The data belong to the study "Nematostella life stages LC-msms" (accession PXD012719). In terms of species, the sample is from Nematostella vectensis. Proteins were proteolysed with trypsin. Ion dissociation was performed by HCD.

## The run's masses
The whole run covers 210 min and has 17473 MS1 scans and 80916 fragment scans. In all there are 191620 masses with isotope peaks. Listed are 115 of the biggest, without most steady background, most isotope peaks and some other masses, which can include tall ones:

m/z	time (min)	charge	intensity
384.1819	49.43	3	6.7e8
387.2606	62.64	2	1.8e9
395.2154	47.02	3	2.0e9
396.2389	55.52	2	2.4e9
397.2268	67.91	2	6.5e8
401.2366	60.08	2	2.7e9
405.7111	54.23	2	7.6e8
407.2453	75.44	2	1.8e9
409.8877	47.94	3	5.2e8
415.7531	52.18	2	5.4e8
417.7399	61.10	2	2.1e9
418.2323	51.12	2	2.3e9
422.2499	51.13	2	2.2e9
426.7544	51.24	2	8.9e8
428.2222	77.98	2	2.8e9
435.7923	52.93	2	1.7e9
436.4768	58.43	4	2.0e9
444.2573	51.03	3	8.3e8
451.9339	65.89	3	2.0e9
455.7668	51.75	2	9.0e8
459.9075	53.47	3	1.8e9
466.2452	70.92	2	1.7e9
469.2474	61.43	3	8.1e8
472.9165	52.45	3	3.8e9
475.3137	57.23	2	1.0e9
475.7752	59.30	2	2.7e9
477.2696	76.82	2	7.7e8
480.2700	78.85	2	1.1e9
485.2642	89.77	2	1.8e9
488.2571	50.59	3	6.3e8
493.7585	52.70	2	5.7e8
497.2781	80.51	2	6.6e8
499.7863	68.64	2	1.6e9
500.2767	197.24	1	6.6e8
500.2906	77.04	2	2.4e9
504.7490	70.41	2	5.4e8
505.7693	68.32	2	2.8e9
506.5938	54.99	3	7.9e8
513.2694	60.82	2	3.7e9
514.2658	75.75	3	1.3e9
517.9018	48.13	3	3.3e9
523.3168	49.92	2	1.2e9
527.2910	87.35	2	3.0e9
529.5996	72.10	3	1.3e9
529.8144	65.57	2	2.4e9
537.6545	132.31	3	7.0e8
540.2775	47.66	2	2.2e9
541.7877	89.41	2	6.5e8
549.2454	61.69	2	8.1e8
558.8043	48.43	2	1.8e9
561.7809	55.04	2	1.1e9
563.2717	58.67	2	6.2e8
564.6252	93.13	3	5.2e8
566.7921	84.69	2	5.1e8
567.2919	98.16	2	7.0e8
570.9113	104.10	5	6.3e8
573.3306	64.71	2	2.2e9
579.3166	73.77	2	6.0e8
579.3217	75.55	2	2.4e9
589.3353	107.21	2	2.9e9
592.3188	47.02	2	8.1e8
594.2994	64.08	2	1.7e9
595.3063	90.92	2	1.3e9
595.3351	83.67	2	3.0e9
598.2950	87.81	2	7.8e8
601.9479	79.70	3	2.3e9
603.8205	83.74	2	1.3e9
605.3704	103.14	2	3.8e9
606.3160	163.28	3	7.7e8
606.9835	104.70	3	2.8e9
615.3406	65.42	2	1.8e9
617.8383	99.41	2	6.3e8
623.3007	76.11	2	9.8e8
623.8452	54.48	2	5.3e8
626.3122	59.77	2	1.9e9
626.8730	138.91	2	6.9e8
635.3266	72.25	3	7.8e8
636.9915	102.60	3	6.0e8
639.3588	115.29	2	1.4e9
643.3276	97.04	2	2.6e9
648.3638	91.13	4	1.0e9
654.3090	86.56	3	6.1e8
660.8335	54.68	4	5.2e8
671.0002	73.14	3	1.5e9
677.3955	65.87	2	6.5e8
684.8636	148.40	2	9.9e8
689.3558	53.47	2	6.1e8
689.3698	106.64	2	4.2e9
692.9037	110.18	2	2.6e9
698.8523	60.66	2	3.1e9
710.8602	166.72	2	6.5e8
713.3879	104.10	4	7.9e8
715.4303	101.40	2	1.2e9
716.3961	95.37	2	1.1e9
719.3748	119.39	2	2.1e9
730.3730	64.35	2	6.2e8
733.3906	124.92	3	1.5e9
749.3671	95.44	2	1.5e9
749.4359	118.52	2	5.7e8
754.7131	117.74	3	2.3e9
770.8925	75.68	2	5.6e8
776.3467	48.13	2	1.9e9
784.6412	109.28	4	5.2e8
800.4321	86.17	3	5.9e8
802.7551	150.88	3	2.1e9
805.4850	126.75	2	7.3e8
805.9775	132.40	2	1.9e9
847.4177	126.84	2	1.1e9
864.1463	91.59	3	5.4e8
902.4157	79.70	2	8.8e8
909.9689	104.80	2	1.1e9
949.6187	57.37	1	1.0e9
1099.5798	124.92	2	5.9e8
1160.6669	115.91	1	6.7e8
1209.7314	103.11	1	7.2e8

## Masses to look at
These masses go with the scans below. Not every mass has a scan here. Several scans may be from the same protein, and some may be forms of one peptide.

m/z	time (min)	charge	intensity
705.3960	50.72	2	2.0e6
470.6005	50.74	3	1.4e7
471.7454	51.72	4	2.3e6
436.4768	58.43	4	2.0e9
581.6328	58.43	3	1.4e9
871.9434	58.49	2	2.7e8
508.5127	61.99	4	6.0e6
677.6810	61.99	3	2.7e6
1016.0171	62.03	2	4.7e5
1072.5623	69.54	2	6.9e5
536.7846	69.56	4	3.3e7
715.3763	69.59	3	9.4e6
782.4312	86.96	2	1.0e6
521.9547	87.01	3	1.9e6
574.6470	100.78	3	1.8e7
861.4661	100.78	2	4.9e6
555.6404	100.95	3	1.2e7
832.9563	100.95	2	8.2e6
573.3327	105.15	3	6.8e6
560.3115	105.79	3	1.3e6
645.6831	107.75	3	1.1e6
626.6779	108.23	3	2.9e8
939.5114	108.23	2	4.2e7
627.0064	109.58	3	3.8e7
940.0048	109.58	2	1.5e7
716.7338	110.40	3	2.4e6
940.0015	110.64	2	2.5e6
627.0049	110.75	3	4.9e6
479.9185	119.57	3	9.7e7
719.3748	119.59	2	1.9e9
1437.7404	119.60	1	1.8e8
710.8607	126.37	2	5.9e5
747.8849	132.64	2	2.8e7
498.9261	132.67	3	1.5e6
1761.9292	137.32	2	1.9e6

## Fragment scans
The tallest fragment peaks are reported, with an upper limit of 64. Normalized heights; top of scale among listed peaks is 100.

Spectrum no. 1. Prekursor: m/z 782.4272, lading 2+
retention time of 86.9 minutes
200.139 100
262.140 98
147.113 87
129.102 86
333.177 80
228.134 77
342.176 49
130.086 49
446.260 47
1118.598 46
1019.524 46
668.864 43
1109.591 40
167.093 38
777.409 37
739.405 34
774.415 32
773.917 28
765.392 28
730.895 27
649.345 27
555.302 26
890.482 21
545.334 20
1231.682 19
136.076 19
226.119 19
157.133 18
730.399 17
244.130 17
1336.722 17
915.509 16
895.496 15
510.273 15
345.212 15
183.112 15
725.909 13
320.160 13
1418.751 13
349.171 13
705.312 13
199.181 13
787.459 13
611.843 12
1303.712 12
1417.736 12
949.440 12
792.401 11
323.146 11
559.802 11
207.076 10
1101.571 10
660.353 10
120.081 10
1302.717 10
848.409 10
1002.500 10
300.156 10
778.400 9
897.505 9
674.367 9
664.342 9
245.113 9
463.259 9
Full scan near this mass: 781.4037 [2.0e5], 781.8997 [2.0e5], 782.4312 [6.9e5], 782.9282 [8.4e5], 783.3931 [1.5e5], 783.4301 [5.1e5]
Annotation: 200.14 a2, 262.14 y2, 147.11 y1, 129.10 y1-H2O, 333.18 y3, 228.13 b2, 342.18 b3, 130.09 y1-NH3, 446.26 y4, 1118.60 b9, 1019.52 b8, 668.86 y11(2+), 1109.59 y9, 777.41 b6, 774.42 precursor-NH3(2+) iso1, 773.92 precursor-NH3(2+), 649.35 b5, 555.30 y9(2+), 890.48 b7, 545.33 y5, 1231.68 b10, 244.13 y2-H2O, 1336.72 y11, 915.51 y8, 510.27 b8(2+), 1418.75 b12 iso1, 787.46 y7, 611.84 y10(2+), 1303.71 b11 iso1, 1417.74 b12, 323.15 int. H(+57.02)Q, 559.80 b9(2+), 1101.57 b9-NH3, 660.35 y11-NH3(2+), 1302.72 b11, 1002.50 b8-NH3, 300.16 int. LAD, 897.51 y8-H2O, 674.37 y6, 245.11 y2-NH3
Ranked matches:
#1 NINIH(+57.02)QLEVLADK 0.90

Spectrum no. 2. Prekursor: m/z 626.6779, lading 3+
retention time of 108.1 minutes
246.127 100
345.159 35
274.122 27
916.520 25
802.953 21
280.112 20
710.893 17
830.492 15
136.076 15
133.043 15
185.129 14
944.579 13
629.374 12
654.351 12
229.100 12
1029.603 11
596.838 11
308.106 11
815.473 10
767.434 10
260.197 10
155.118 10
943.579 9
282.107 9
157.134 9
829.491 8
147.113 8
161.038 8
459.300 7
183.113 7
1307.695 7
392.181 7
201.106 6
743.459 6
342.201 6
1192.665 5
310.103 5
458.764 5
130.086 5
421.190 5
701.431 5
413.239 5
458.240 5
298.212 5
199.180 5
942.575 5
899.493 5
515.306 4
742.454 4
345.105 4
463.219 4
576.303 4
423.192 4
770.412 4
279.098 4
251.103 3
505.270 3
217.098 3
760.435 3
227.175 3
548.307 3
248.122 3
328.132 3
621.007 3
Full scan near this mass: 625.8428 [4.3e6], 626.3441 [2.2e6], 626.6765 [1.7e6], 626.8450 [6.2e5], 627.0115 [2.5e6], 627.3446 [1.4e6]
Annotation: 246.13 a2, 345.16 b3, 274.12 b2, 916.52 y8, 802.95 y14(2+), 710.89 y12(2+), 136.08 imm. Y, 133.04 a1, 185.13 int. LA, 654.35 y11(2+), 1029.60 y9, 596.84 y10(2+), 815.47 y7, 767.43 y13(2+), 260.20 y2, 157.13 int. LA-CO, 147.11 y1, 1307.70 y11, 392.18 int. LDY, 342.20 int. LLD, 1192.67 y10, 458.76 y8(2+), 130.09 y1-NH3, 701.43 y6, 413.24 int. ALLD, 458.24 b4, 298.21 int. LAL, 199.18 int. LL-CO, 899.49 y8-NH3, 515.31 y9(2+), 279.10 int. DY, 251.10 int. DY-CO, 227.18 int. LL, 621.01 precursor-NH3(3+)
Ranked matches:
#1 C(+57.02)LALLDYLTNNKAQLK 0.99

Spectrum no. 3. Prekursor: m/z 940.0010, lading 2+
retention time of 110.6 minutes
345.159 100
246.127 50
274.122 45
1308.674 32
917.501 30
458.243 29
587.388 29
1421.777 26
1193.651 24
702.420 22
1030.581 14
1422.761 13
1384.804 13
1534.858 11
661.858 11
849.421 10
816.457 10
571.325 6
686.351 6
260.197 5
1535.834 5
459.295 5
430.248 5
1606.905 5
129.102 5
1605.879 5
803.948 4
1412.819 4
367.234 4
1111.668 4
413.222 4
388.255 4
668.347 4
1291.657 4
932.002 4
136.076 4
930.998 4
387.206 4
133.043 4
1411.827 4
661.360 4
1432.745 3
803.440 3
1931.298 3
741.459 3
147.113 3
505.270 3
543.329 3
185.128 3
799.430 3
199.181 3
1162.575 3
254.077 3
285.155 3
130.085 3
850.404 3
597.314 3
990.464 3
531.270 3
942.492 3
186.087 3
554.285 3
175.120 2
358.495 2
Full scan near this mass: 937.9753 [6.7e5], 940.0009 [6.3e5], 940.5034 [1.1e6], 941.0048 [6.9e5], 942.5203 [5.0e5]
Compared with scan 2, the neutral mass is about 0.98 Da heavier. Shared peaks include that scan's b2, b3, b4, y1 and y2. Shifted by that mass: that scan's y6 to 702.42, y7 to 816.46, y8 to 917.50, y9 to 1030.58, y10 to 1193.65.
Annotation: 345.16 b3, 246.13 a2, 274.12 b2, 1308.67 y11, 917.50 y8, 458.24 b4, 587.39 y5, 1421.78 y12, 1193.65 y10, 702.42 y6, 1030.58 y9, 1534.86 y13, 849.42 b7, 816.46 y7, 571.33 b5, 686.35 b6, 260.20 y2, 459.30 y4, 430.25 a4, 129.10 y1-H2O, 1605.88 y14, 803.95 y14(2+) iso1, 388.26 y3, 668.35 b6-H2O, 1291.66 y11-NH3, 136.08 imm. Y, 931.00 precursor-H2O(2+), 133.04 a1, 803.44 y14(2+), 147.11 y1, 543.33 a5, 185.13 int. LA, 799.43 y7-NH3, 130.09 y1-NH3
Ranked matches:
#1 C(+57.02)LALLDYLTNN(+0.98)KAQLK 0.95

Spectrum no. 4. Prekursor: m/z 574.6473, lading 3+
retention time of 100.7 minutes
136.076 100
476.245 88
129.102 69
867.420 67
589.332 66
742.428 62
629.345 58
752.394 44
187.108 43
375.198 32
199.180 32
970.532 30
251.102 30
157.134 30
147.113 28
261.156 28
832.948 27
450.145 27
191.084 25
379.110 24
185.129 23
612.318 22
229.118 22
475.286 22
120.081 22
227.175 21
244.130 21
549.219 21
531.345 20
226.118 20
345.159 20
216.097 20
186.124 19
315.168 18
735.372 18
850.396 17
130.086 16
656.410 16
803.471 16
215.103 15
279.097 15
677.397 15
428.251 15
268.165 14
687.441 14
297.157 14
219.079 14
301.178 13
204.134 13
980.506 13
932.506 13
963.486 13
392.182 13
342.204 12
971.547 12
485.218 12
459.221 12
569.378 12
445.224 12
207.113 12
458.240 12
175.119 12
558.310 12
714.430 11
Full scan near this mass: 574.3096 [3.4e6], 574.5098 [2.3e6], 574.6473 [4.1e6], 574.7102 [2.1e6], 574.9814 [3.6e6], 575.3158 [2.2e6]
Annotation: 136.08 imm. Y, 476.25 y4, 129.10 a1, 867.42 y7, 589.33 y5, 742.43 b6, 629.35 b5, 752.39 y6, 375.20 y3, 199.18 int. LL-CO, 970.53 b8, 251.10 int. DY-CO, 157.13 int. LA-CO, 147.11 y1, 261.16 y2, 185.13 int. LA, 612.32 b5-NH3, 229.12 int. LD, 227.18 int. LL, 244.13 y2-NH3, 345.16 int. C(+57.02)LA, 216.10 int. TN, 735.37 y6-NH3, 850.40 y7-NH3, 130.09 y1-NH3, 279.10 int. DY, 268.17 b2-NH3, 980.51 y8, 963.49 y8-NH3, 392.18 int. LDY, 342.20 int. LLD, 459.22 y4-NH3, 445.22 b3, 458.24 y4-H2O, 558.31 b4, 714.43 a6
Ranked matches:
#1 (+57.02)-VKC(+57.02)LALLDYLTNNK 0.50
#2 VK(+57.02)C(+57.02)LALLDYLTNNK 0.20
Localization is not certain.

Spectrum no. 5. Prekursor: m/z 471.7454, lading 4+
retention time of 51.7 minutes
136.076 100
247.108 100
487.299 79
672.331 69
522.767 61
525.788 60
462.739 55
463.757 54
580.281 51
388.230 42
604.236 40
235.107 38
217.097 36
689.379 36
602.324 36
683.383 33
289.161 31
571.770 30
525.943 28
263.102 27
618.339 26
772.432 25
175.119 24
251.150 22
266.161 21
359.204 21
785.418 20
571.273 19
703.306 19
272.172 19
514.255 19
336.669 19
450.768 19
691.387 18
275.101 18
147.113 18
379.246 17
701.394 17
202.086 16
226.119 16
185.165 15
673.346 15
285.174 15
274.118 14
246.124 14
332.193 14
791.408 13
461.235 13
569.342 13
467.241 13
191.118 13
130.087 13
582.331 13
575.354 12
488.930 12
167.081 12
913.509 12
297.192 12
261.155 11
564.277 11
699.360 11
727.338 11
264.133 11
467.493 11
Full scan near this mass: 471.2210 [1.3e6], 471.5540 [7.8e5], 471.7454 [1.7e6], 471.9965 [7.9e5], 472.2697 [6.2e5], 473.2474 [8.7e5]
Annotation: 136.08 imm. Y, 672.33 y6, 525.79 y9(2+), 604.24 b5-H2O, 689.38 y12(2+), 785.42 y7, 703.31 b6-H2O, 336.67 y6(2+), 275.10 b2-NH3, 147.11 y1, 379.25 int. IHK, 274.12 b2-H2O, 332.19 y3, 461.24 y4, 467.24 precursor-H2O(4+), 130.09 y1-NH3, 582.33 y10(2+), 488.93 y13(3+), 913.51 y8, 261.16 y2, 264.13 a2, 467.49 precursor-NH3(4+)
Ranked matches:
#1 QYQSDVIHKIPNEANK 0.99

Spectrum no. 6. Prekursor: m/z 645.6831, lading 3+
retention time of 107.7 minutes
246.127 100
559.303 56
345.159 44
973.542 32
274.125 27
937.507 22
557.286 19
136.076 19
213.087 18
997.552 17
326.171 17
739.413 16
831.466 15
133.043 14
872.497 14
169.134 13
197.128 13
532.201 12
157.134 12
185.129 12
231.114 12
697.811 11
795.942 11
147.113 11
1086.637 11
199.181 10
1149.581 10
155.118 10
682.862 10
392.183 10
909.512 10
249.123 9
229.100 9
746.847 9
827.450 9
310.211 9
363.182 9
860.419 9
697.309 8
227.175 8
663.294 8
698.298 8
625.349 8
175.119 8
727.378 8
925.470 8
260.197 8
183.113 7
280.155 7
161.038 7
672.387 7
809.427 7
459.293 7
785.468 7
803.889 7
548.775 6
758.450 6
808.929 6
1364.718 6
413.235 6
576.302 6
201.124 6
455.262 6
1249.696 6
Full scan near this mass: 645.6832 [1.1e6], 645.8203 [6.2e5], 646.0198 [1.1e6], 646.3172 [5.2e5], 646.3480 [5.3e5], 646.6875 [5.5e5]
Relative to scan 2, the neutral mass is about 57.02 Da heavier. The peaks in common include that scan's b2, b3, y1 and y2. Moved by the same mass: scan 2's y6 to 758.45, y7 to 872.50, y8 to 973.54, y9 to 1086.64, y10 to 1249.70.
Annotation: 246.13 a2, 345.16 b3, 973.54 y8, 274.13 b2, 136.08 imm. Y, 831.47 y14(2+), 133.04 a1, 872.50 y7, 157.13 int. LA-CO, 185.13 int. LA, 795.94 y13(2+), 147.11 y1, 1086.64 y9, 199.18 int. LL-CO, 682.86 y11(2+), 392.18 int. LDY, 227.18 int. LL, 625.35 y10(2+), 260.20 y2, 459.29 y4, 758.45 y6, 1364.72 y11, 1249.70 y10
Ranked matches:
#1 C(+57.02)LALLDYLTNNK(+57.02)AQLK 0.75

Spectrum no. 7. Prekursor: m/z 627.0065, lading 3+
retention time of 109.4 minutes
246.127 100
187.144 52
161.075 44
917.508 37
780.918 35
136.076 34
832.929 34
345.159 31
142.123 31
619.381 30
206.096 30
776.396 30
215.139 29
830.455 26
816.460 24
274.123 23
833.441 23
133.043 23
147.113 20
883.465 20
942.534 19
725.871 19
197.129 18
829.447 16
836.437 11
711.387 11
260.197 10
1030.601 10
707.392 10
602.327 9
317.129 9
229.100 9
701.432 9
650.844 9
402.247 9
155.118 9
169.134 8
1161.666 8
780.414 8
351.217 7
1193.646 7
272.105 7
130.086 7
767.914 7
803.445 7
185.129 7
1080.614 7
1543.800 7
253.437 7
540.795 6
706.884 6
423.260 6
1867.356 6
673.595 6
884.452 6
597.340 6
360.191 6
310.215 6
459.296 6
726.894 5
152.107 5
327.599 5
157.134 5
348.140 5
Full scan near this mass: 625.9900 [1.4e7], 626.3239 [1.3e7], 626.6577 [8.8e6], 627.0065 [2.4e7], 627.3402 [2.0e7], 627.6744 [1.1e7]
The same neutral mass as scan 3, in a different charge state. A modification may sit on another residue here, which would move the fragments between the two sites. The peaks in common include scan 3's y1, y2, y4, y7, y8, y9, y10 and y14(2+).
Annotation: 246.13 a2, 917.51 y8, 136.08 imm. Y, 345.16 b3, 816.46 y7, 274.12 b2, 133.04 a1, 147.11 y1, 711.39 y12(2+), 260.20 y2, 1030.60 y9, 701.43 y6, 351.22 y6(2+), 1193.65 y10, 130.09 y1-NH3, 803.45 y14(2+), 597.34 y10(2+), 459.30 y4
Ranked matches:
#1 C(+57.02)LALLDYLTN(+0.98)NKAQLK 0.98

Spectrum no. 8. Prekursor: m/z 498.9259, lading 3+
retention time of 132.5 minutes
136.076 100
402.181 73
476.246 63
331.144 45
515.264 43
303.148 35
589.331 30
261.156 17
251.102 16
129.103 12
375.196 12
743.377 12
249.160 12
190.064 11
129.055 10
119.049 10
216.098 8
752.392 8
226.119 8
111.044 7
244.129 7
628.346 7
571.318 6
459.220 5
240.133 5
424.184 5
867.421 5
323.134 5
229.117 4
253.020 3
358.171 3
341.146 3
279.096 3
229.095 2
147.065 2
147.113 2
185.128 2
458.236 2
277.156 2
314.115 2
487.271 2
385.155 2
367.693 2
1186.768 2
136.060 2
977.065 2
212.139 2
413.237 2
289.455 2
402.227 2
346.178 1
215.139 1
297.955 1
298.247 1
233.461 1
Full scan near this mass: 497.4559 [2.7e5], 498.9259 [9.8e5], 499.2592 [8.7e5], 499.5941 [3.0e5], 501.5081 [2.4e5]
Annotation: 136.08 imm. Y, 402.18 b3, 476.25 y4, 331.14 b2, 515.26 b4, 303.15 a2, 589.33 y5, 261.16 y2, 251.10 int. DY-CO, 129.10 y1-H2O, 375.20 y3, 743.38 b6, 249.16 int. YL-CO, 190.06 a1, 216.10 int. TN, 752.39 y6, 244.13 y2-NH3, 628.35 b5, 571.32 y5-H2O, 459.22 y4-NH3, 867.42 y7, 229.12 int. LD, 358.17 y3-NH3, 279.10 int. DY, 229.10 int. NN, 147.11 y1, 185.13 int. LA, 458.24 y4-H2O, 277.16 int. YL, 487.27 a4, 367.69 y6-H2O(2+), 413.24 int. ALLD, 215.14 int. LT
Ranked matches:
#1 (+57.02)-C(+57.02)LALLDYLTNNK 0.75

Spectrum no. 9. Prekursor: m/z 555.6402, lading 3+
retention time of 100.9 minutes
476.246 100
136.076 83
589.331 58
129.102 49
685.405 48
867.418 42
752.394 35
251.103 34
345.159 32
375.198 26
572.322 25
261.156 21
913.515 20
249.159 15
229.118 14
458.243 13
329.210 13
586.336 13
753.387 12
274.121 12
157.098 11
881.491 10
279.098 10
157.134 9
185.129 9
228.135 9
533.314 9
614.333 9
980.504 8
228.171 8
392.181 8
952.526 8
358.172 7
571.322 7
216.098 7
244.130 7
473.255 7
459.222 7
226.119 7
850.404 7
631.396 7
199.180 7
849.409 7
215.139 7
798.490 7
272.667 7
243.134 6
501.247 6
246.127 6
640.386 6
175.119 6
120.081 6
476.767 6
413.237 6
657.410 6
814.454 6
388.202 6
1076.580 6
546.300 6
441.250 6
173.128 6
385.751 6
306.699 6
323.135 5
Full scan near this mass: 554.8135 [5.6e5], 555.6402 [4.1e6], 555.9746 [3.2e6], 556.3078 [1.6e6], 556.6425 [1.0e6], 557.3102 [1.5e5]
Annotation: 476.25 y4, 136.08 imm. Y, 589.33 y5, 129.10 y1-H2O, 685.41 b6, 867.42 y7, 752.39 y6, 251.10 int. DY-CO, 345.16 int. C(+57.02)LA, 375.20 y3, 572.32 b5, 261.16 y2, 913.52 b8, 229.12 int. LD, 458.24 int. C(+57.02)LAL, 586.34 b10-H2O(2+), 274.12 int. C(+57.02)L, 279.10 int. DY, 157.13 int. LA-CO, 185.13 int. LA, 980.50 y8, 228.17 b2, 392.18 int. LDY, 358.17 y3-NH3, 571.32 y5-H2O, 216.10 int. TN, 244.13 y2-NH3, 473.26 int. KC(+57.02)LA, 459.22 y4-NH3, 849.41 y7-H2O, 215.14 int. LT, 798.49 b7, 246.13 int. C(+57.02)L-CO, 413.24 int. ALLD, 657.41 a6, 388.20 b3, 1076.58 b9
Ranked matches:
#1 VKC(+57.02)LALLDYLTNNK 0.99

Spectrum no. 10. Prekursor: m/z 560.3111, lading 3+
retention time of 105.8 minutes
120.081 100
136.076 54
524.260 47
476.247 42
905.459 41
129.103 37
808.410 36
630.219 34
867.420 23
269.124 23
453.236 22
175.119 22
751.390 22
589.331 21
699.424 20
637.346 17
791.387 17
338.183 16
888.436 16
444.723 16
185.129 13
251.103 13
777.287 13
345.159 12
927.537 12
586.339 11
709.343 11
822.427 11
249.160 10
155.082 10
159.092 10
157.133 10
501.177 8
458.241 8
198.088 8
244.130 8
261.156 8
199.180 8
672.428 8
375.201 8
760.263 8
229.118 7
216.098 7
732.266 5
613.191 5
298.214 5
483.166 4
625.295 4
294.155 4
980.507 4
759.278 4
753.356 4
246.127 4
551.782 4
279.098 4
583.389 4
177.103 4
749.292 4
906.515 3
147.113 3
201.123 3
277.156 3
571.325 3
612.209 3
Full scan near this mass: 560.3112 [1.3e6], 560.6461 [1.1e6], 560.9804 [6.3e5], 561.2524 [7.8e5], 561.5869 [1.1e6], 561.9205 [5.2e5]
Compared with scan 9, this peptide measures about 14.01 Da heavier. The peaks in common include that scan's y2, y3, y4, y5, y7 and y8. Shifted by that mass: that scan's b5 to 586.34, b6 to 699.42, b8 to 927.54.
Annotation: 136.08 imm. Y, 476.25 y4, 129.10 y1-H2O, 867.42 y7, 589.33 y5, 699.42 b6, 345.16 int. C(+57.02)LA, 927.54 b8, 586.34 b5, 458.24 y4-H2O, 244.13 y2-NH3, 261.16 y2, 375.20 y3, 298.21 int. LAL, 980.51 y8, 147.11 y1, 571.33 y5-H2O
Ranked matches:
#1 VK(+14.02)C(+57.02)LALLDYLTNNK 0.85

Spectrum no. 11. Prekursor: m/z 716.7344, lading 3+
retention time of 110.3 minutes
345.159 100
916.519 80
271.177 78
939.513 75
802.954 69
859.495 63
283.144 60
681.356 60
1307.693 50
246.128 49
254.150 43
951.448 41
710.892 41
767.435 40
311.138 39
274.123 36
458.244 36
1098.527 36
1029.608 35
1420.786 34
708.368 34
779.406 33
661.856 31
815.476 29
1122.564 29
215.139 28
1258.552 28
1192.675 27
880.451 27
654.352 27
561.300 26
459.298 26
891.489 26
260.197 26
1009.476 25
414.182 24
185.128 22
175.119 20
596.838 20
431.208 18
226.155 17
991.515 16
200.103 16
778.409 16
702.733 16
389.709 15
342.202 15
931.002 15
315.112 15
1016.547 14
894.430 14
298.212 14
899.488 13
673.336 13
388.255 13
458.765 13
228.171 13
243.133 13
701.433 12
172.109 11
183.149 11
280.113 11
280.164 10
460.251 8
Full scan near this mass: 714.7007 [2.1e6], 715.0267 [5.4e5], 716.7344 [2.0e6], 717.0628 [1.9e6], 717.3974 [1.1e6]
Compared with scan 2, this peptide measures about 270.17 Da heavier. The peaks in common include scan 2's y9, y10, y10(2+), y11, y11(2+), y12(2+), y13(2+) and y14(2+).
Annotation: 345.16 int. C(+57.02)LA, 916.52 y8, 271.18 b2, 939.51 y16(2+), 802.95 y14(2+), 859.50 y15(2+), 1307.69 y11, 246.13 int. C(+57.02)L-CO, 254.15 b2-NH3, 710.89 y12(2+), 767.44 y13(2+), 274.12 int. C(+57.02)L, 458.24 int. C(+57.02)LAL, 1029.61 y9, 1420.79 y12, 815.48 y7, 215.14 int. LT, 1192.68 y10, 654.35 y11(2+), 459.30 y4, 260.20 y2, 414.18 b3-NH3, 185.13 int. LA, 596.84 y10(2+), 431.21 b3, 200.10 int. AQ, 342.20 int. LLD, 931.00 y16-NH3(2+), 1016.55 y17-NH3(2+), 298.21 int. LAL, 899.49 y8-NH3, 388.26 y3, 458.77 y8(2+), 701.43 y6, 172.11 int. AQ-CO
Ranked matches:
#1 VK(+43.01)C(+57.02)LALLDYLTNNKAQLK 0.85

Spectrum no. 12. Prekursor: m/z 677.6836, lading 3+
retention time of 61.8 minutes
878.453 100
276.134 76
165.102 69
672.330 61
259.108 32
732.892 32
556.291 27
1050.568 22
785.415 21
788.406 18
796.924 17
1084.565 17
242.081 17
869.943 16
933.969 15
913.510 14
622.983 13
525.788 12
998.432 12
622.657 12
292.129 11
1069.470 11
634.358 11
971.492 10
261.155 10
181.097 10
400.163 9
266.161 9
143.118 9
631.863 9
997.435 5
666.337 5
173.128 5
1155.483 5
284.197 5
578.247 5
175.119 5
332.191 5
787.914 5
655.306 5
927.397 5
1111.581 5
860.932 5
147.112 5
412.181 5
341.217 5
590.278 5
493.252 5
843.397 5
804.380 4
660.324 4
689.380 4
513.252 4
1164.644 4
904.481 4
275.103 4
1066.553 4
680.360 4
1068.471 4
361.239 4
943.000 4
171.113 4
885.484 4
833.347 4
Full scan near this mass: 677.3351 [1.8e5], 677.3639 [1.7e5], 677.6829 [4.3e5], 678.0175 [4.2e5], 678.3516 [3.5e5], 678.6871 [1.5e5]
Compared with scan 5, this peptide measures about 147.08 Da heavier. The peaks in common include scan 5's y1, y2, y3, y6, y7, y8, y9(2+) and y12(2+).
Annotation: 878.45 y15(2+), 276.13 b2, 672.33 y6, 259.11 b2-NH3, 732.89 y13(2+), 1050.57 y9, 785.42 y7, 788.41 y14-NH3(2+), 796.92 y14(2+), 869.94 y15-NH3(2+), 913.51 y8, 525.79 y9(2+), 292.13 int. QY, 261.16 y2, 266.16 int. HK, 631.86 y11(2+), 332.19 y3, 787.91 y14-H2O(2+), 655.31 y6-NH3, 147.11 y1, 412.18 int. PNEA, 689.38 y12(2+), 680.36 b11(2+)
Ranked matches:
#1 FQYQSDVIHKIPNEANK 0.99

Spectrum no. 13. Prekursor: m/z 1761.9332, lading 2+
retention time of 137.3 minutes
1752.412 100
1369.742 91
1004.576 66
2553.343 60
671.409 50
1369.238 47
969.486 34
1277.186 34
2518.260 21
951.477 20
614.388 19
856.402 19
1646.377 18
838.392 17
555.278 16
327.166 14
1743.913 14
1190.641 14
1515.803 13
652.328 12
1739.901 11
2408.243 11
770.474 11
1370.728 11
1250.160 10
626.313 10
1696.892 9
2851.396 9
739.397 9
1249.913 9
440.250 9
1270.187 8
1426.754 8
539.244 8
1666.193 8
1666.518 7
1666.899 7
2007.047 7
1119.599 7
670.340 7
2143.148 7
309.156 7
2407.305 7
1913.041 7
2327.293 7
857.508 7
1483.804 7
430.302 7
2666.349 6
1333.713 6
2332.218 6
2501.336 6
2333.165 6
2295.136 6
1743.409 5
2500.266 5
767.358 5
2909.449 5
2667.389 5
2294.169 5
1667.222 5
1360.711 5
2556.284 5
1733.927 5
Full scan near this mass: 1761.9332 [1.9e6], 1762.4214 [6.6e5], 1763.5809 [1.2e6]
Annotation: 1752.41 precursor-H2O(2+), 1369.74 y26(2+) iso1, 1004.58 y10, 2553.34 y24, 671.41 y7, 1369.24 y26(2+), 969.49 b9, 1277.19 y24(2+), 2518.26 b23, 951.48 b9-H2O, 614.39 y6, 856.40 b8, 1646.38 y31(2+), 838.39 b8-H2O, 555.28 int. PTQID, 327.17 int. PTQ, 1190.64 y12, 1515.80 y15, 652.33 b6-H2O, 770.47 y8, 626.31 int. PTQIDA, 1696.89 y32(2+), 2851.40 b26, 440.25 int. PTQI, 1426.75 y27(2+), 539.24 b5-H2O, 2007.05 b18, 1119.60 y11, 670.34 b6, 2143.15 y20, 309.16 int. PTQ-H2O, 1913.04 y18, 857.51 y9, 430.30 y4, 1333.71 y25(2+), 2332.22 b21, 2500.27 b23-H2O, 767.36 b7-H2O, 1360.71 y26-NH3(2+)
Ranked matches:
#1 ETPTQIDAIPEAITELQRPVEADFSVGPSGLIK as its M+1 isotope 0.99

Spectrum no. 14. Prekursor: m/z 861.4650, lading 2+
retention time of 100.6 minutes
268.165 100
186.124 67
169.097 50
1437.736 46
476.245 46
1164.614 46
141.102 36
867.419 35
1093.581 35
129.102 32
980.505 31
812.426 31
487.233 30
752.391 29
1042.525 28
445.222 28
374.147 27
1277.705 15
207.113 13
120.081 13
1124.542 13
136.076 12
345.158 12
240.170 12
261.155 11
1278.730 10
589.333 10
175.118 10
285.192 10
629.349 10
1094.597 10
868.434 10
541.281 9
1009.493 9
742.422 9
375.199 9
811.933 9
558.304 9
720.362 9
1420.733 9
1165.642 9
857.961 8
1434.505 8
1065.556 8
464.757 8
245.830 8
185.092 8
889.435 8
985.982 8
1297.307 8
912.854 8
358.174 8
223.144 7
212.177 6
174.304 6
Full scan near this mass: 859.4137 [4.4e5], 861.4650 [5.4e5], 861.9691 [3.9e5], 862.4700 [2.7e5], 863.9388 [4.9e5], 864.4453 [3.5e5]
Against scan 9, the neutral mass is about 57.02 Da heavier. Recurring here: that scan's y2, y3, y4, y5, y6, y7 and y8. Moved by the same mass: scan 9's b2 to 285.19, b3 to 445.22, b5 to 629.35, b6 to 742.42.
Annotation: 268.17 b2-NH3, 1437.74 y12, 476.25 y4, 1164.61 y10, 867.42 y7, 1093.58 y9, 129.10 y1-H2O, 980.51 y8, 752.39 y6, 445.22 b3, 1277.71 y11, 136.08 imm. Y, 345.16 int. C(+57.02)LA, 261.16 y2, 589.33 y5, 285.19 b2, 629.35 b5, 541.28 b4-NH3, 742.42 b6, 375.20 y3, 811.93 y13(2+), 558.30 b4, 358.17 y3-NH3
Ranked matches:
#1 VK(+57.02)C(+57.02)LALLDYLTNNK 0.65
#2 (+57.02)-VKC(+57.02)LALLDYLTNNK 0.05
Localization is not certain.

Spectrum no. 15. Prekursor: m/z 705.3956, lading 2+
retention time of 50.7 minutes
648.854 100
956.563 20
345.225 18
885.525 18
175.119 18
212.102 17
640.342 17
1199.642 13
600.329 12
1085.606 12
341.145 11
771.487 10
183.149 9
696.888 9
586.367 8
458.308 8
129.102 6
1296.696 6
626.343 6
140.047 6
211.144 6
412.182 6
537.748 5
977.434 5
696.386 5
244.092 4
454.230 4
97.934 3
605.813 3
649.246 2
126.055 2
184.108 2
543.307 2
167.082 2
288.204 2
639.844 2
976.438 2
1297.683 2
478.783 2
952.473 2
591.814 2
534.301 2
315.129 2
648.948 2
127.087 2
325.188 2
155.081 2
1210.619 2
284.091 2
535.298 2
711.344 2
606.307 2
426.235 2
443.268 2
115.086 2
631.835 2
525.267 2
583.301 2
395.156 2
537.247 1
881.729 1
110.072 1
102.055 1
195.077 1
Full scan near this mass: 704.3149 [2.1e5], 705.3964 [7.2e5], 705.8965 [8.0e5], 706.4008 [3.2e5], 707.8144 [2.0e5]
Annotation: 648.85 y11(2+), 956.56 y8, 345.23 y3, 885.53 y7, 175.12 y1, 212.10 int. PN, 640.34 y11-NH3(2+), 1199.64 y10, 600.33 y10(2+), 1085.61 y9, 341.15 int. PNE, 771.49 y6, 183.15 a2, 696.89 precursor-NH3(2+), 586.37 y5, 458.31 y4, 1296.70 y11, 211.14 b2, 412.18 int. PNEA, 696.39 precursor-H2O(2+), 244.09 int. NE, 454.23 b4, 184.11 int. PN-CO, 543.31 y9(2+), 288.20 y2, 639.84 y11-H2O(2+), 478.78 y8(2+), 591.81 y10-NH3(2+), 534.30 y9-H2O(2+), 315.13 int. NEA, 325.19 b3, 711.34 int. PNEANK(+57.02), 426.24 a4, 443.27 y7(2+), 525.27 b5, 102.06 imm. E
Ranked matches:
#1 IPNEANK(+57.02)QIGLR 0.90

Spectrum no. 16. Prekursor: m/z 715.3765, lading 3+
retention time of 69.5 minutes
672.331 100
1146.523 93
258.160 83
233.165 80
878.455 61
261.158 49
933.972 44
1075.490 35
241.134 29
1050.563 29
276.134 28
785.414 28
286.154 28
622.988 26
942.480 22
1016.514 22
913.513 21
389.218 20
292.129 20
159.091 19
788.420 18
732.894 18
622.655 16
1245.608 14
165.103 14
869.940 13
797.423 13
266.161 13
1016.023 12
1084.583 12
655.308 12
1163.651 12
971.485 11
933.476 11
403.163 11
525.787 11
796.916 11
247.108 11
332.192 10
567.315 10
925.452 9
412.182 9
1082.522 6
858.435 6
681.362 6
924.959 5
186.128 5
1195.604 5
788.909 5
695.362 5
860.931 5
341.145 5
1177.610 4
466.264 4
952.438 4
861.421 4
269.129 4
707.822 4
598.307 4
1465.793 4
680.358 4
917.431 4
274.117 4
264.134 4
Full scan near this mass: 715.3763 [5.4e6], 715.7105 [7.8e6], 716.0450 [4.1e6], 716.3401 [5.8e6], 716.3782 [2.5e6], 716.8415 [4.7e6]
Compared with scan 12, this peptide measures about 113.08 Da heavier. Shared peaks include that scan's y6, y7, y8, y9, y9(2+), y13(2+), y14(2+) and y15(2+). Moved by the same mass: that scan's b2 to 389.22 (b3 here).
Annotation: 672.33 y6, 233.17 a2, 878.46 y15(2+), 261.16 b2, 933.97 b16-NH3(2+), 1050.56 y9, 276.13 int. FQ, 785.41 y7, 942.48 b16(2+), 913.51 y8, 389.22 b3, 292.13 int. QY, 788.42 y14-NH3(2+), 732.89 y13(2+), 869.94 y15-NH3(2+), 797.42 y14(2+) iso1, 266.16 int. HK, 1016.02 y17(2+), 655.31 y6-NH3, 1163.65 y10, 933.48 b16-H2O(2+), 525.79 y9(2+), 796.92 y14(2+), 332.19 y3, 412.18 int. PNEA, 341.15 int. PNE, 680.36 b11(2+), 264.13 int. QY-CO
Ranked matches:
#1 IFQYQSDVIHKIPNEANK 0.99

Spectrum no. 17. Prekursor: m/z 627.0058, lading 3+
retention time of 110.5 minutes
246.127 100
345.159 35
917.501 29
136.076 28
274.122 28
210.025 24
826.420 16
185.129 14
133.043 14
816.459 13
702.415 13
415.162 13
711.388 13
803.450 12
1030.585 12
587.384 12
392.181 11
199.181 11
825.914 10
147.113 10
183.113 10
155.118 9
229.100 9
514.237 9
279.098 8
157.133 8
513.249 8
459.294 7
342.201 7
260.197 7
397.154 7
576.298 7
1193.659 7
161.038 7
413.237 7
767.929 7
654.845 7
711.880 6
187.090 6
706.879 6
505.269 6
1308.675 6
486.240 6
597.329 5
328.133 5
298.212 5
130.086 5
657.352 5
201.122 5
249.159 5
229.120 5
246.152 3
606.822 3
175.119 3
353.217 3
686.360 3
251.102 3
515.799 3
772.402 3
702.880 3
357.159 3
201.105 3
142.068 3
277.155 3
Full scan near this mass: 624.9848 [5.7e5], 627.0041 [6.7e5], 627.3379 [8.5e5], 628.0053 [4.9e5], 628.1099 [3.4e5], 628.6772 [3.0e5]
The same precursor as scan 7. A modification may sit on another residue here, which would move the fragments between the two sites. Recurring here: scan 7's y4, y7, y8, y9, y10, y10(2+), y12(2+) and y14(2+).
Annotation: 246.13 a2, 345.16 b3, 917.50 y8, 136.08 imm. Y, 274.12 b2, 185.13 int. LA, 133.04 a1, 816.46 y7, 702.42 y6, 711.39 y12(2+), 803.45 y14(2+), 1030.59 y9, 587.38 y5, 392.18 int. LDY, 147.11 y1, 279.10 int. DY, 157.13 int. LA-CO, 459.29 y4, 342.20 int. LLD, 260.20 y2, 1193.66 y10, 413.24 int. ALLD, 767.93 y13(2+), 654.85 y11(2+), 505.27 int. LLDY, 1308.68 y11, 597.33 y10(2+), 298.21 int. LAL, 130.09 y1-NH3, 201.12 int. LD-CO, 249.16 int. YL-CO, 229.12 int. LD, 686.36 b6, 251.10 int. DY-CO, 515.80 y9(2+), 702.88 y12-NH3(2+), 277.16 int. YL
Ranked matches:
#1 C(+57.02)LALLDYLTNN(+0.98)KAQLK 0.95

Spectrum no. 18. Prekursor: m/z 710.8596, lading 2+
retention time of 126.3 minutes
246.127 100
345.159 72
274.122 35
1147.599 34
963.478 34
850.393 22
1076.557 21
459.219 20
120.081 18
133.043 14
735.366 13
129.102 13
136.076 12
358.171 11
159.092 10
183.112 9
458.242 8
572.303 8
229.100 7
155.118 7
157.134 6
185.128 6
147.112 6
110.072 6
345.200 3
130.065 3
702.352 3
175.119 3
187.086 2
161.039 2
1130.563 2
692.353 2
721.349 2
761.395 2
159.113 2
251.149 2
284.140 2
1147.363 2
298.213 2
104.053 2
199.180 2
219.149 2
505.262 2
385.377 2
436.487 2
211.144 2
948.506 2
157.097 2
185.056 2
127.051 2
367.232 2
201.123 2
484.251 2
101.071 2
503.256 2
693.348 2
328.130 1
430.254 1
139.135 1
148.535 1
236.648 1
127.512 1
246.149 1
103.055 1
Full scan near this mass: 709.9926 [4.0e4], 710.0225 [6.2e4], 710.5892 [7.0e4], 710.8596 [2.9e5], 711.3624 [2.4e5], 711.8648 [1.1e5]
Annotation: 246.13 a2, 345.16 b3, 274.12 b2, 1147.60 y10, 963.48 y8, 850.39 y7, 1076.56 y9, 459.22 y4, 133.04 a1, 735.37 y6, 129.10 y1-H2O, 136.08 imm. Y, 358.17 y3, 458.24 b4, 572.30 y5, 157.13 int. LA-CO, 185.13 int. LA, 147.11 y1, 702.35 precursor-NH3(2+), 1130.56 y10-NH3, 298.21 int. LAL, 505.26 int. LLDY
Ranked matches:
#1 C(+57.02)LALLDYLTN(-17.03)NK 0.35
#2 C(+57.02)LALLDYLTNN(-17.03)K 0.35
Localization is not certain.

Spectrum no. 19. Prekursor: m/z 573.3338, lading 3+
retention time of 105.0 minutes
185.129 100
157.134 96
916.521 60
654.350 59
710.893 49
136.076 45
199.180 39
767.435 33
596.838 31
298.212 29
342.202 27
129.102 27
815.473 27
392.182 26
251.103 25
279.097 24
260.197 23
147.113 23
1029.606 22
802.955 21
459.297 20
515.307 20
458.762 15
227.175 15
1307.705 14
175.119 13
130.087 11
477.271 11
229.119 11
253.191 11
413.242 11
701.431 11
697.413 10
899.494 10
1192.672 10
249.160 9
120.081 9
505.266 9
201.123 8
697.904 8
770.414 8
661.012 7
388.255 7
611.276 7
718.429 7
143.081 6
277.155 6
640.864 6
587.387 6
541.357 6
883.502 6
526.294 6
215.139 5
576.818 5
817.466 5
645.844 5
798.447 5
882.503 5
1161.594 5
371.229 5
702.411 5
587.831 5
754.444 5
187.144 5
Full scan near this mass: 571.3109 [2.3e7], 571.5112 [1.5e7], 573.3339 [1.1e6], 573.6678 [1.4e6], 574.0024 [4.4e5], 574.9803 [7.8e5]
Compared with scan 2, the neutral mass is about 160.03 Da lighter. The peaks in common include that scan's y9(2+), y10, y10(2+), y11, y11(2+), y12(2+), y13(2+) and y14(2+). Shifted by that mass: that scan's b3 to 185.13 (b2 here), b4 to 298.21 (b3 here).
Annotation: 185.13 b2, 157.13 a2, 916.52 y8, 654.35 y11(2+), 710.89 y12(2+), 136.08 imm. Y, 199.18 int. LL-CO, 767.44 y13(2+), 596.84 y10(2+), 298.21 b3, 342.20 int. LLD, 129.10 y1-H2O, 815.47 y7, 392.18 int. LDY, 251.10 int. DY-CO, 279.10 int. DY, 260.20 y2, 147.11 y1, 1029.61 y9, 802.96 y14(2+), 459.30 y4, 515.31 y9(2+), 458.76 y8(2+), 227.18 int. LL, 1307.71 y11, 130.09 y1-NH3, 229.12 int. LD, 413.24 int. ALLD, 701.43 y6, 899.49 y8-NH3, 1192.67 y10, 249.16 int. YL-CO, 505.27 int. LLDY, 201.12 int. LD-CO, 388.26 y3, 277.16 int. YL, 587.39 y5, 215.14 int. LT, 645.84 y11-NH3(2+), 798.45 y7-NH3, 371.23 y3-NH3, 587.83 y10-H2O(2+), 187.14 int. LT-CO
Ranked matches:
#1 LALLDYLTNNKAQLK 0.99

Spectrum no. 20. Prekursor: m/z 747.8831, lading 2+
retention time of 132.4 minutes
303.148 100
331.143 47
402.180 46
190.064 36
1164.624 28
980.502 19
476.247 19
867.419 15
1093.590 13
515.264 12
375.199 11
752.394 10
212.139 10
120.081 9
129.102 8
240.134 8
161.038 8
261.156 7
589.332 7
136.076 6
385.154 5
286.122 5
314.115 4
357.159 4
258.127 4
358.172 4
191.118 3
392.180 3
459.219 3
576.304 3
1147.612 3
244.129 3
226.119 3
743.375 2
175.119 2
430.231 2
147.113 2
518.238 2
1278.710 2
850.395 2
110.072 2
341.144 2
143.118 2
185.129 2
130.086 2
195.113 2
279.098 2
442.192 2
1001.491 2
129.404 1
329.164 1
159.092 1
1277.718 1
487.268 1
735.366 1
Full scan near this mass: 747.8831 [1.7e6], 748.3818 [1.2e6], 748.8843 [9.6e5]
Against scan 9, the neutral mass is about 170.15 Da lighter. Shared peaks include that scan's y2, y3, y4, y5, y6, y7 and y8. Moved by the same mass: scan 9's b5 to 402.18 (b3 here), b6 to 515.26 (b4 here), b8 to 743.38 (b6 here).
Annotation: 303.15 a2, 331.14 b2, 402.18 b3, 190.06 a1, 1164.62 y10, 980.50 y8, 476.25 y4, 867.42 y7, 1093.59 y9, 515.26 b4, 375.20 y3, 752.39 y6, 129.10 y1-H2O, 261.16 y2, 589.33 y5, 136.08 imm. Y, 358.17 y3-NH3, 392.18 int. LDY, 459.22 y4-NH3, 244.13 y2-NH3, 743.38 b6, 147.11 y1, 850.40 y7-NH3, 185.13 int. LA, 130.09 y1-NH3, 279.10 int. DY, 1277.72 y11, 487.27 a4, 735.37 y6-NH3
Ranked matches:
#1 (+57.02)-C(+57.02)LALLDYLTNNK 0.70

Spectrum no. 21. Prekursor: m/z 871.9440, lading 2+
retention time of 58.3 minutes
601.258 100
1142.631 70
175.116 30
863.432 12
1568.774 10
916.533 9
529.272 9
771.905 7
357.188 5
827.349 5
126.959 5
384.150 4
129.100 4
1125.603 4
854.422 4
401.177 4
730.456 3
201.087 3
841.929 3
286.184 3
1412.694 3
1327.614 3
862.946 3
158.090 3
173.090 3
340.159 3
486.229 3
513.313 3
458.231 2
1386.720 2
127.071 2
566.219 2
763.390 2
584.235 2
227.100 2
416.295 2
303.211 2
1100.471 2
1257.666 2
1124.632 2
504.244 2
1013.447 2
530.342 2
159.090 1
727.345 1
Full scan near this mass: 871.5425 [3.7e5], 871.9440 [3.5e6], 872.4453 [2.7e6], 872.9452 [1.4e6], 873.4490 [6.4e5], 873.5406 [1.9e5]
Annotation: 601.26 b5, 1142.63 y9, 175.12 y1, 863.43 precursor-NH3(2+), 1568.77 b13, 916.53 y7, 771.91 y12(2+), 357.19 b3, 827.35 b7, 1125.60 y9-NH3, 401.18 int. RED, 730.46 y6, 201.09 b2, 286.18 y2-NH3, 1327.61 b11, 862.95 precursor-H2O(2+), 158.09 y1-NH3, 173.09 a2, 340.16 b3-NH3, 486.23 b4, 513.31 y4-NH3, 1386.72 y11, 763.39 y12-NH3(2+), 584.24 b5-NH3, 416.30 y3, 303.21 y2, 1100.47 b9, 1257.67 y10, 1124.63 y9-H2O, 1013.45 b8, 530.34 y4, 159.09 imm. W, 727.35 int. PEWSLN
Ranked matches:
#1 AEREDPEWSLNIKR 0.99

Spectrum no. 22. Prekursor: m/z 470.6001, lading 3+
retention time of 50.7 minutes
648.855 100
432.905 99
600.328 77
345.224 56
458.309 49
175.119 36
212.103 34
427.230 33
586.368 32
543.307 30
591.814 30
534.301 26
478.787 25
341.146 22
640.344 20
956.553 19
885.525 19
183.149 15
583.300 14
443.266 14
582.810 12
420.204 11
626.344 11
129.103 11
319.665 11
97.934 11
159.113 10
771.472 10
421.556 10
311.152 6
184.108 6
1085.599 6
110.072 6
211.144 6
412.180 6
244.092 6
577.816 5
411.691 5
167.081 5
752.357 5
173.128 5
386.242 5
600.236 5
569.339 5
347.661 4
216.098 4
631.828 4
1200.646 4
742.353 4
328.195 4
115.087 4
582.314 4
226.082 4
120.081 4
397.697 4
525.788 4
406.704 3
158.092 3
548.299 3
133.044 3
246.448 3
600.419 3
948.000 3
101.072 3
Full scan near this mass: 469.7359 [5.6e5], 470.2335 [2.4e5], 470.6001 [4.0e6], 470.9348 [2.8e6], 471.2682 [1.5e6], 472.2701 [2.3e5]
Same neutral mass as scan 15, at another charge and at about the same time. Shared peaks include that scan's y7, y7(2+), y8, y8(2+), y9, y9(2+), y10(2+) and y11(2+).
Annotation: 648.86 y11(2+), 432.91 y11(3+), 600.33 y10(2+), 345.22 y3, 458.31 y4, 175.12 y1, 212.10 int. PN, 586.37 y5, 543.31 y9(2+), 591.81 y10-NH3(2+), 534.30 y9-H2O(2+), 478.79 y8(2+), 341.15 int. PNE, 640.34 y11-NH3(2+), 956.55 y8, 885.53 y7, 183.15 a2, 443.27 y7(2+), 771.47 y6, 184.11 int. PN-CO, 1085.60 y9, 211.14 b2, 412.18 int. PNEA, 244.09 int. NE, 386.24 y6(2+), 569.34 y5-NH3, 216.10 int. NE-CO, 328.20 y3-NH3, 226.08 int. NE-H2O, 158.09 y1-NH3, 101.07 imm. Q
Ranked matches:
#1 IPNEANK(+57.02)QIGLR 0.90

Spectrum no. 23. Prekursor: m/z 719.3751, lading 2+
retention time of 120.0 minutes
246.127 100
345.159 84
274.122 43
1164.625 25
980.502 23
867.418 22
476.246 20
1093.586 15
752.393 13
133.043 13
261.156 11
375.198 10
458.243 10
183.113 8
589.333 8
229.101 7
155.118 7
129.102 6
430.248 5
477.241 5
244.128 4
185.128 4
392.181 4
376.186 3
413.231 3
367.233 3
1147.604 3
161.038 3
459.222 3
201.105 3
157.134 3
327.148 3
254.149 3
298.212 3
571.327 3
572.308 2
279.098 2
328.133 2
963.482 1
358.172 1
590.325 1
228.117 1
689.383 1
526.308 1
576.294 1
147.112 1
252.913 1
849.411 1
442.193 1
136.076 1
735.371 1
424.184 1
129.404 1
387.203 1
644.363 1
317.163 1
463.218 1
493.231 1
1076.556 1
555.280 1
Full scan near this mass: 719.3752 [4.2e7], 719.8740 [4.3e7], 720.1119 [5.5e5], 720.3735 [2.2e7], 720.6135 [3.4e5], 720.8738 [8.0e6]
Against scan 9, the neutral mass is about 227.16 Da lighter. The peaks in common include scan 9's y2, y3, y4, y5, y6, y7 and y8. Shifted by that mass: that scan's b5 to 345.16 (b3 here), b6 to 458.24 (b4 here), b7 to 571.33 (b5 here), b9 to 849.41 (b7 here).
Annotation: 246.13 a2, 345.16 b3, 274.12 b2, 1164.63 y10, 980.50 y8, 867.42 y7, 476.25 y4, 1093.59 y9, 752.39 y6, 133.04 a1, 261.16 y2, 375.20 y3, 458.24 b4, 589.33 y5, 129.10 y1-H2O, 430.25 a4, 244.13 y2-NH3, 185.13 int. LA, 392.18 int. LDY, 1147.60 y10-NH3, 459.22 y4-NH3, 157.13 int. LA-CO, 327.15 b3-H2O, 298.21 int. LAL, 571.33 b5, 572.31 y5-NH3, 279.10 int. DY, 963.48 y8-NH3, 358.17 y3-NH3, 147.11 y1, 849.41 b7, 136.08 imm. Y, 735.37 y6-NH3, 317.16 a3, 493.23 int. DYLT, 1076.56 y9-NH3
Ranked matches:
#1 C(+57.02)LALLDYLTNNK 0.99

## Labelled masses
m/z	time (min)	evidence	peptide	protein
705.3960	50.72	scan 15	IPNEANK(+57.02)QIGLR	Vitellogenin (A7S177)
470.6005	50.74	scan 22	IPNEANK(+57.02)QIGLR	Vitellogenin (A7S177)
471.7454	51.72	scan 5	QYQSDVIHKIPNEANK	Vitellogenin (A7S177)
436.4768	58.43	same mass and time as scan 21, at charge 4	AEREDPEWSLNIKR	Vitellogenin (A7S177)
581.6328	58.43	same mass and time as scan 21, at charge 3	AEREDPEWSLNIKR	Vitellogenin (A7S177)
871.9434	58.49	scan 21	AEREDPEWSLNIKR	Vitellogenin (A7S177)
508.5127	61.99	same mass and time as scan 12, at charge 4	FQYQSDVIHKIPNEANK	Vitellogenin (A7S177)
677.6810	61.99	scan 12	FQYQSDVIHKIPNEANK	Vitellogenin (A7S177)
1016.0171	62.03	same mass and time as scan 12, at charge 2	FQYQSDVIHKIPNEANK	Vitellogenin (A7S177)
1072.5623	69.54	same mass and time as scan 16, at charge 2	IFQYQSDVIHKIPNEANK	Vitellogenin (A7S177)
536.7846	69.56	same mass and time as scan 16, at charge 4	IFQYQSDVIHKIPNEANK	Vitellogenin (A7S177)
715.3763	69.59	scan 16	IFQYQSDVIHKIPNEANK	Vitellogenin (A7S177)
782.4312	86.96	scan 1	NINIH(+57.02)QLEVLADK	Vitellogenin (A7S177)
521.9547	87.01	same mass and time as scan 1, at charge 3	NINIH(+57.02)QLEVLADK	Vitellogenin (A7S177)
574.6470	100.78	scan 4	(+57.02)-VKC(+57.02)LALLDYLTNNK (uncertain)	Vitellogenin (A7S177), if the peptide is right
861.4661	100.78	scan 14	VK(+57.02)C(+57.02)LALLDYLTNNK (uncertain)	Vitellogenin (A7S177), if the peptide is right
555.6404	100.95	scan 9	VKC(+57.02)LALLDYLTNNK	Vitellogenin (A7S177)
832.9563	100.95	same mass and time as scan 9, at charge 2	VKC(+57.02)LALLDYLTNNK	Vitellogenin (A7S177)
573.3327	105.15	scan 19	LALLDYLTNNKAQLK	Vitellogenin (A7S177)
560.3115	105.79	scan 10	VK(+14.02)C(+57.02)LALLDYLTNNK	Vitellogenin (A7S177)
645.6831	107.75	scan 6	C(+57.02)LALLDYLTNNK(+57.02)AQLK (uncertain)	Vitellogenin (A7S177), if the peptide is right
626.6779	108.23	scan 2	C(+57.02)LALLDYLTNNKAQLK	Vitellogenin (A7S177)
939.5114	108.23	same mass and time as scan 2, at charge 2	C(+57.02)LALLDYLTNNKAQLK	Vitellogenin (A7S177)
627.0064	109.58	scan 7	C(+57.02)LALLDYLTN(+0.98)NKAQLK	Vitellogenin (A7S177)
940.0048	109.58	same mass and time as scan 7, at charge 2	C(+57.02)LALLDYLTN(+0.98)NKAQLK	Vitellogenin (A7S177)
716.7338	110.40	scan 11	VK(+43.01)C(+57.02)LALLDYLTNNKAQLK	Vitellogenin (A7S177)
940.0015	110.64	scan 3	C(+57.02)LALLDYLTNN(+0.98)KAQLK	Vitellogenin (A7S177)
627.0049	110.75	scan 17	C(+57.02)LALLDYLTNN(+0.98)KAQLK	Vitellogenin (A7S177)
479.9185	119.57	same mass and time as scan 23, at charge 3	C(+57.02)LALLDYLTNNK	Vitellogenin (A7S177)
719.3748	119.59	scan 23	C(+57.02)LALLDYLTNNK	Vitellogenin (A7S177)
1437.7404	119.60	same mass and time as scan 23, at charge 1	C(+57.02)LALLDYLTNNK	Vitellogenin (A7S177)
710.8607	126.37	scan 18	C(+57.02)LALLDYLTN(-17.03)NK (only a guess)	Vitellogenin (A7S177), if the peptide is right
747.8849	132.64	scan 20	(+57.02)-C(+57.02)LALLDYLTNNK (uncertain)	Vitellogenin (A7S177), if the peptide is right
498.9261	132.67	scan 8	(+57.02)-C(+57.02)LALLDYLTNNK (uncertain)	Vitellogenin (A7S177), if the peptide is right
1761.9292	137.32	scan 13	ETPTQIDAIPEAITELQRPVEADFSVGPSGLIK as its M+1 isotope	Vitellogenin (A7S177)

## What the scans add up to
- Scans 1, 2, 3, 5, 7, 9, 10, 11, 12, 13, 15, 16, 17, 19, 21, 22 and 23: 12 peptides of Vitellogenin (NEMVEDRAFT_v1g205229, A7S177). These scans cover residues 23-63, 143-188 and 192-205 of its 1488 residues. Scans 4, 6, 8, 14, 18 and 20 may belong here too.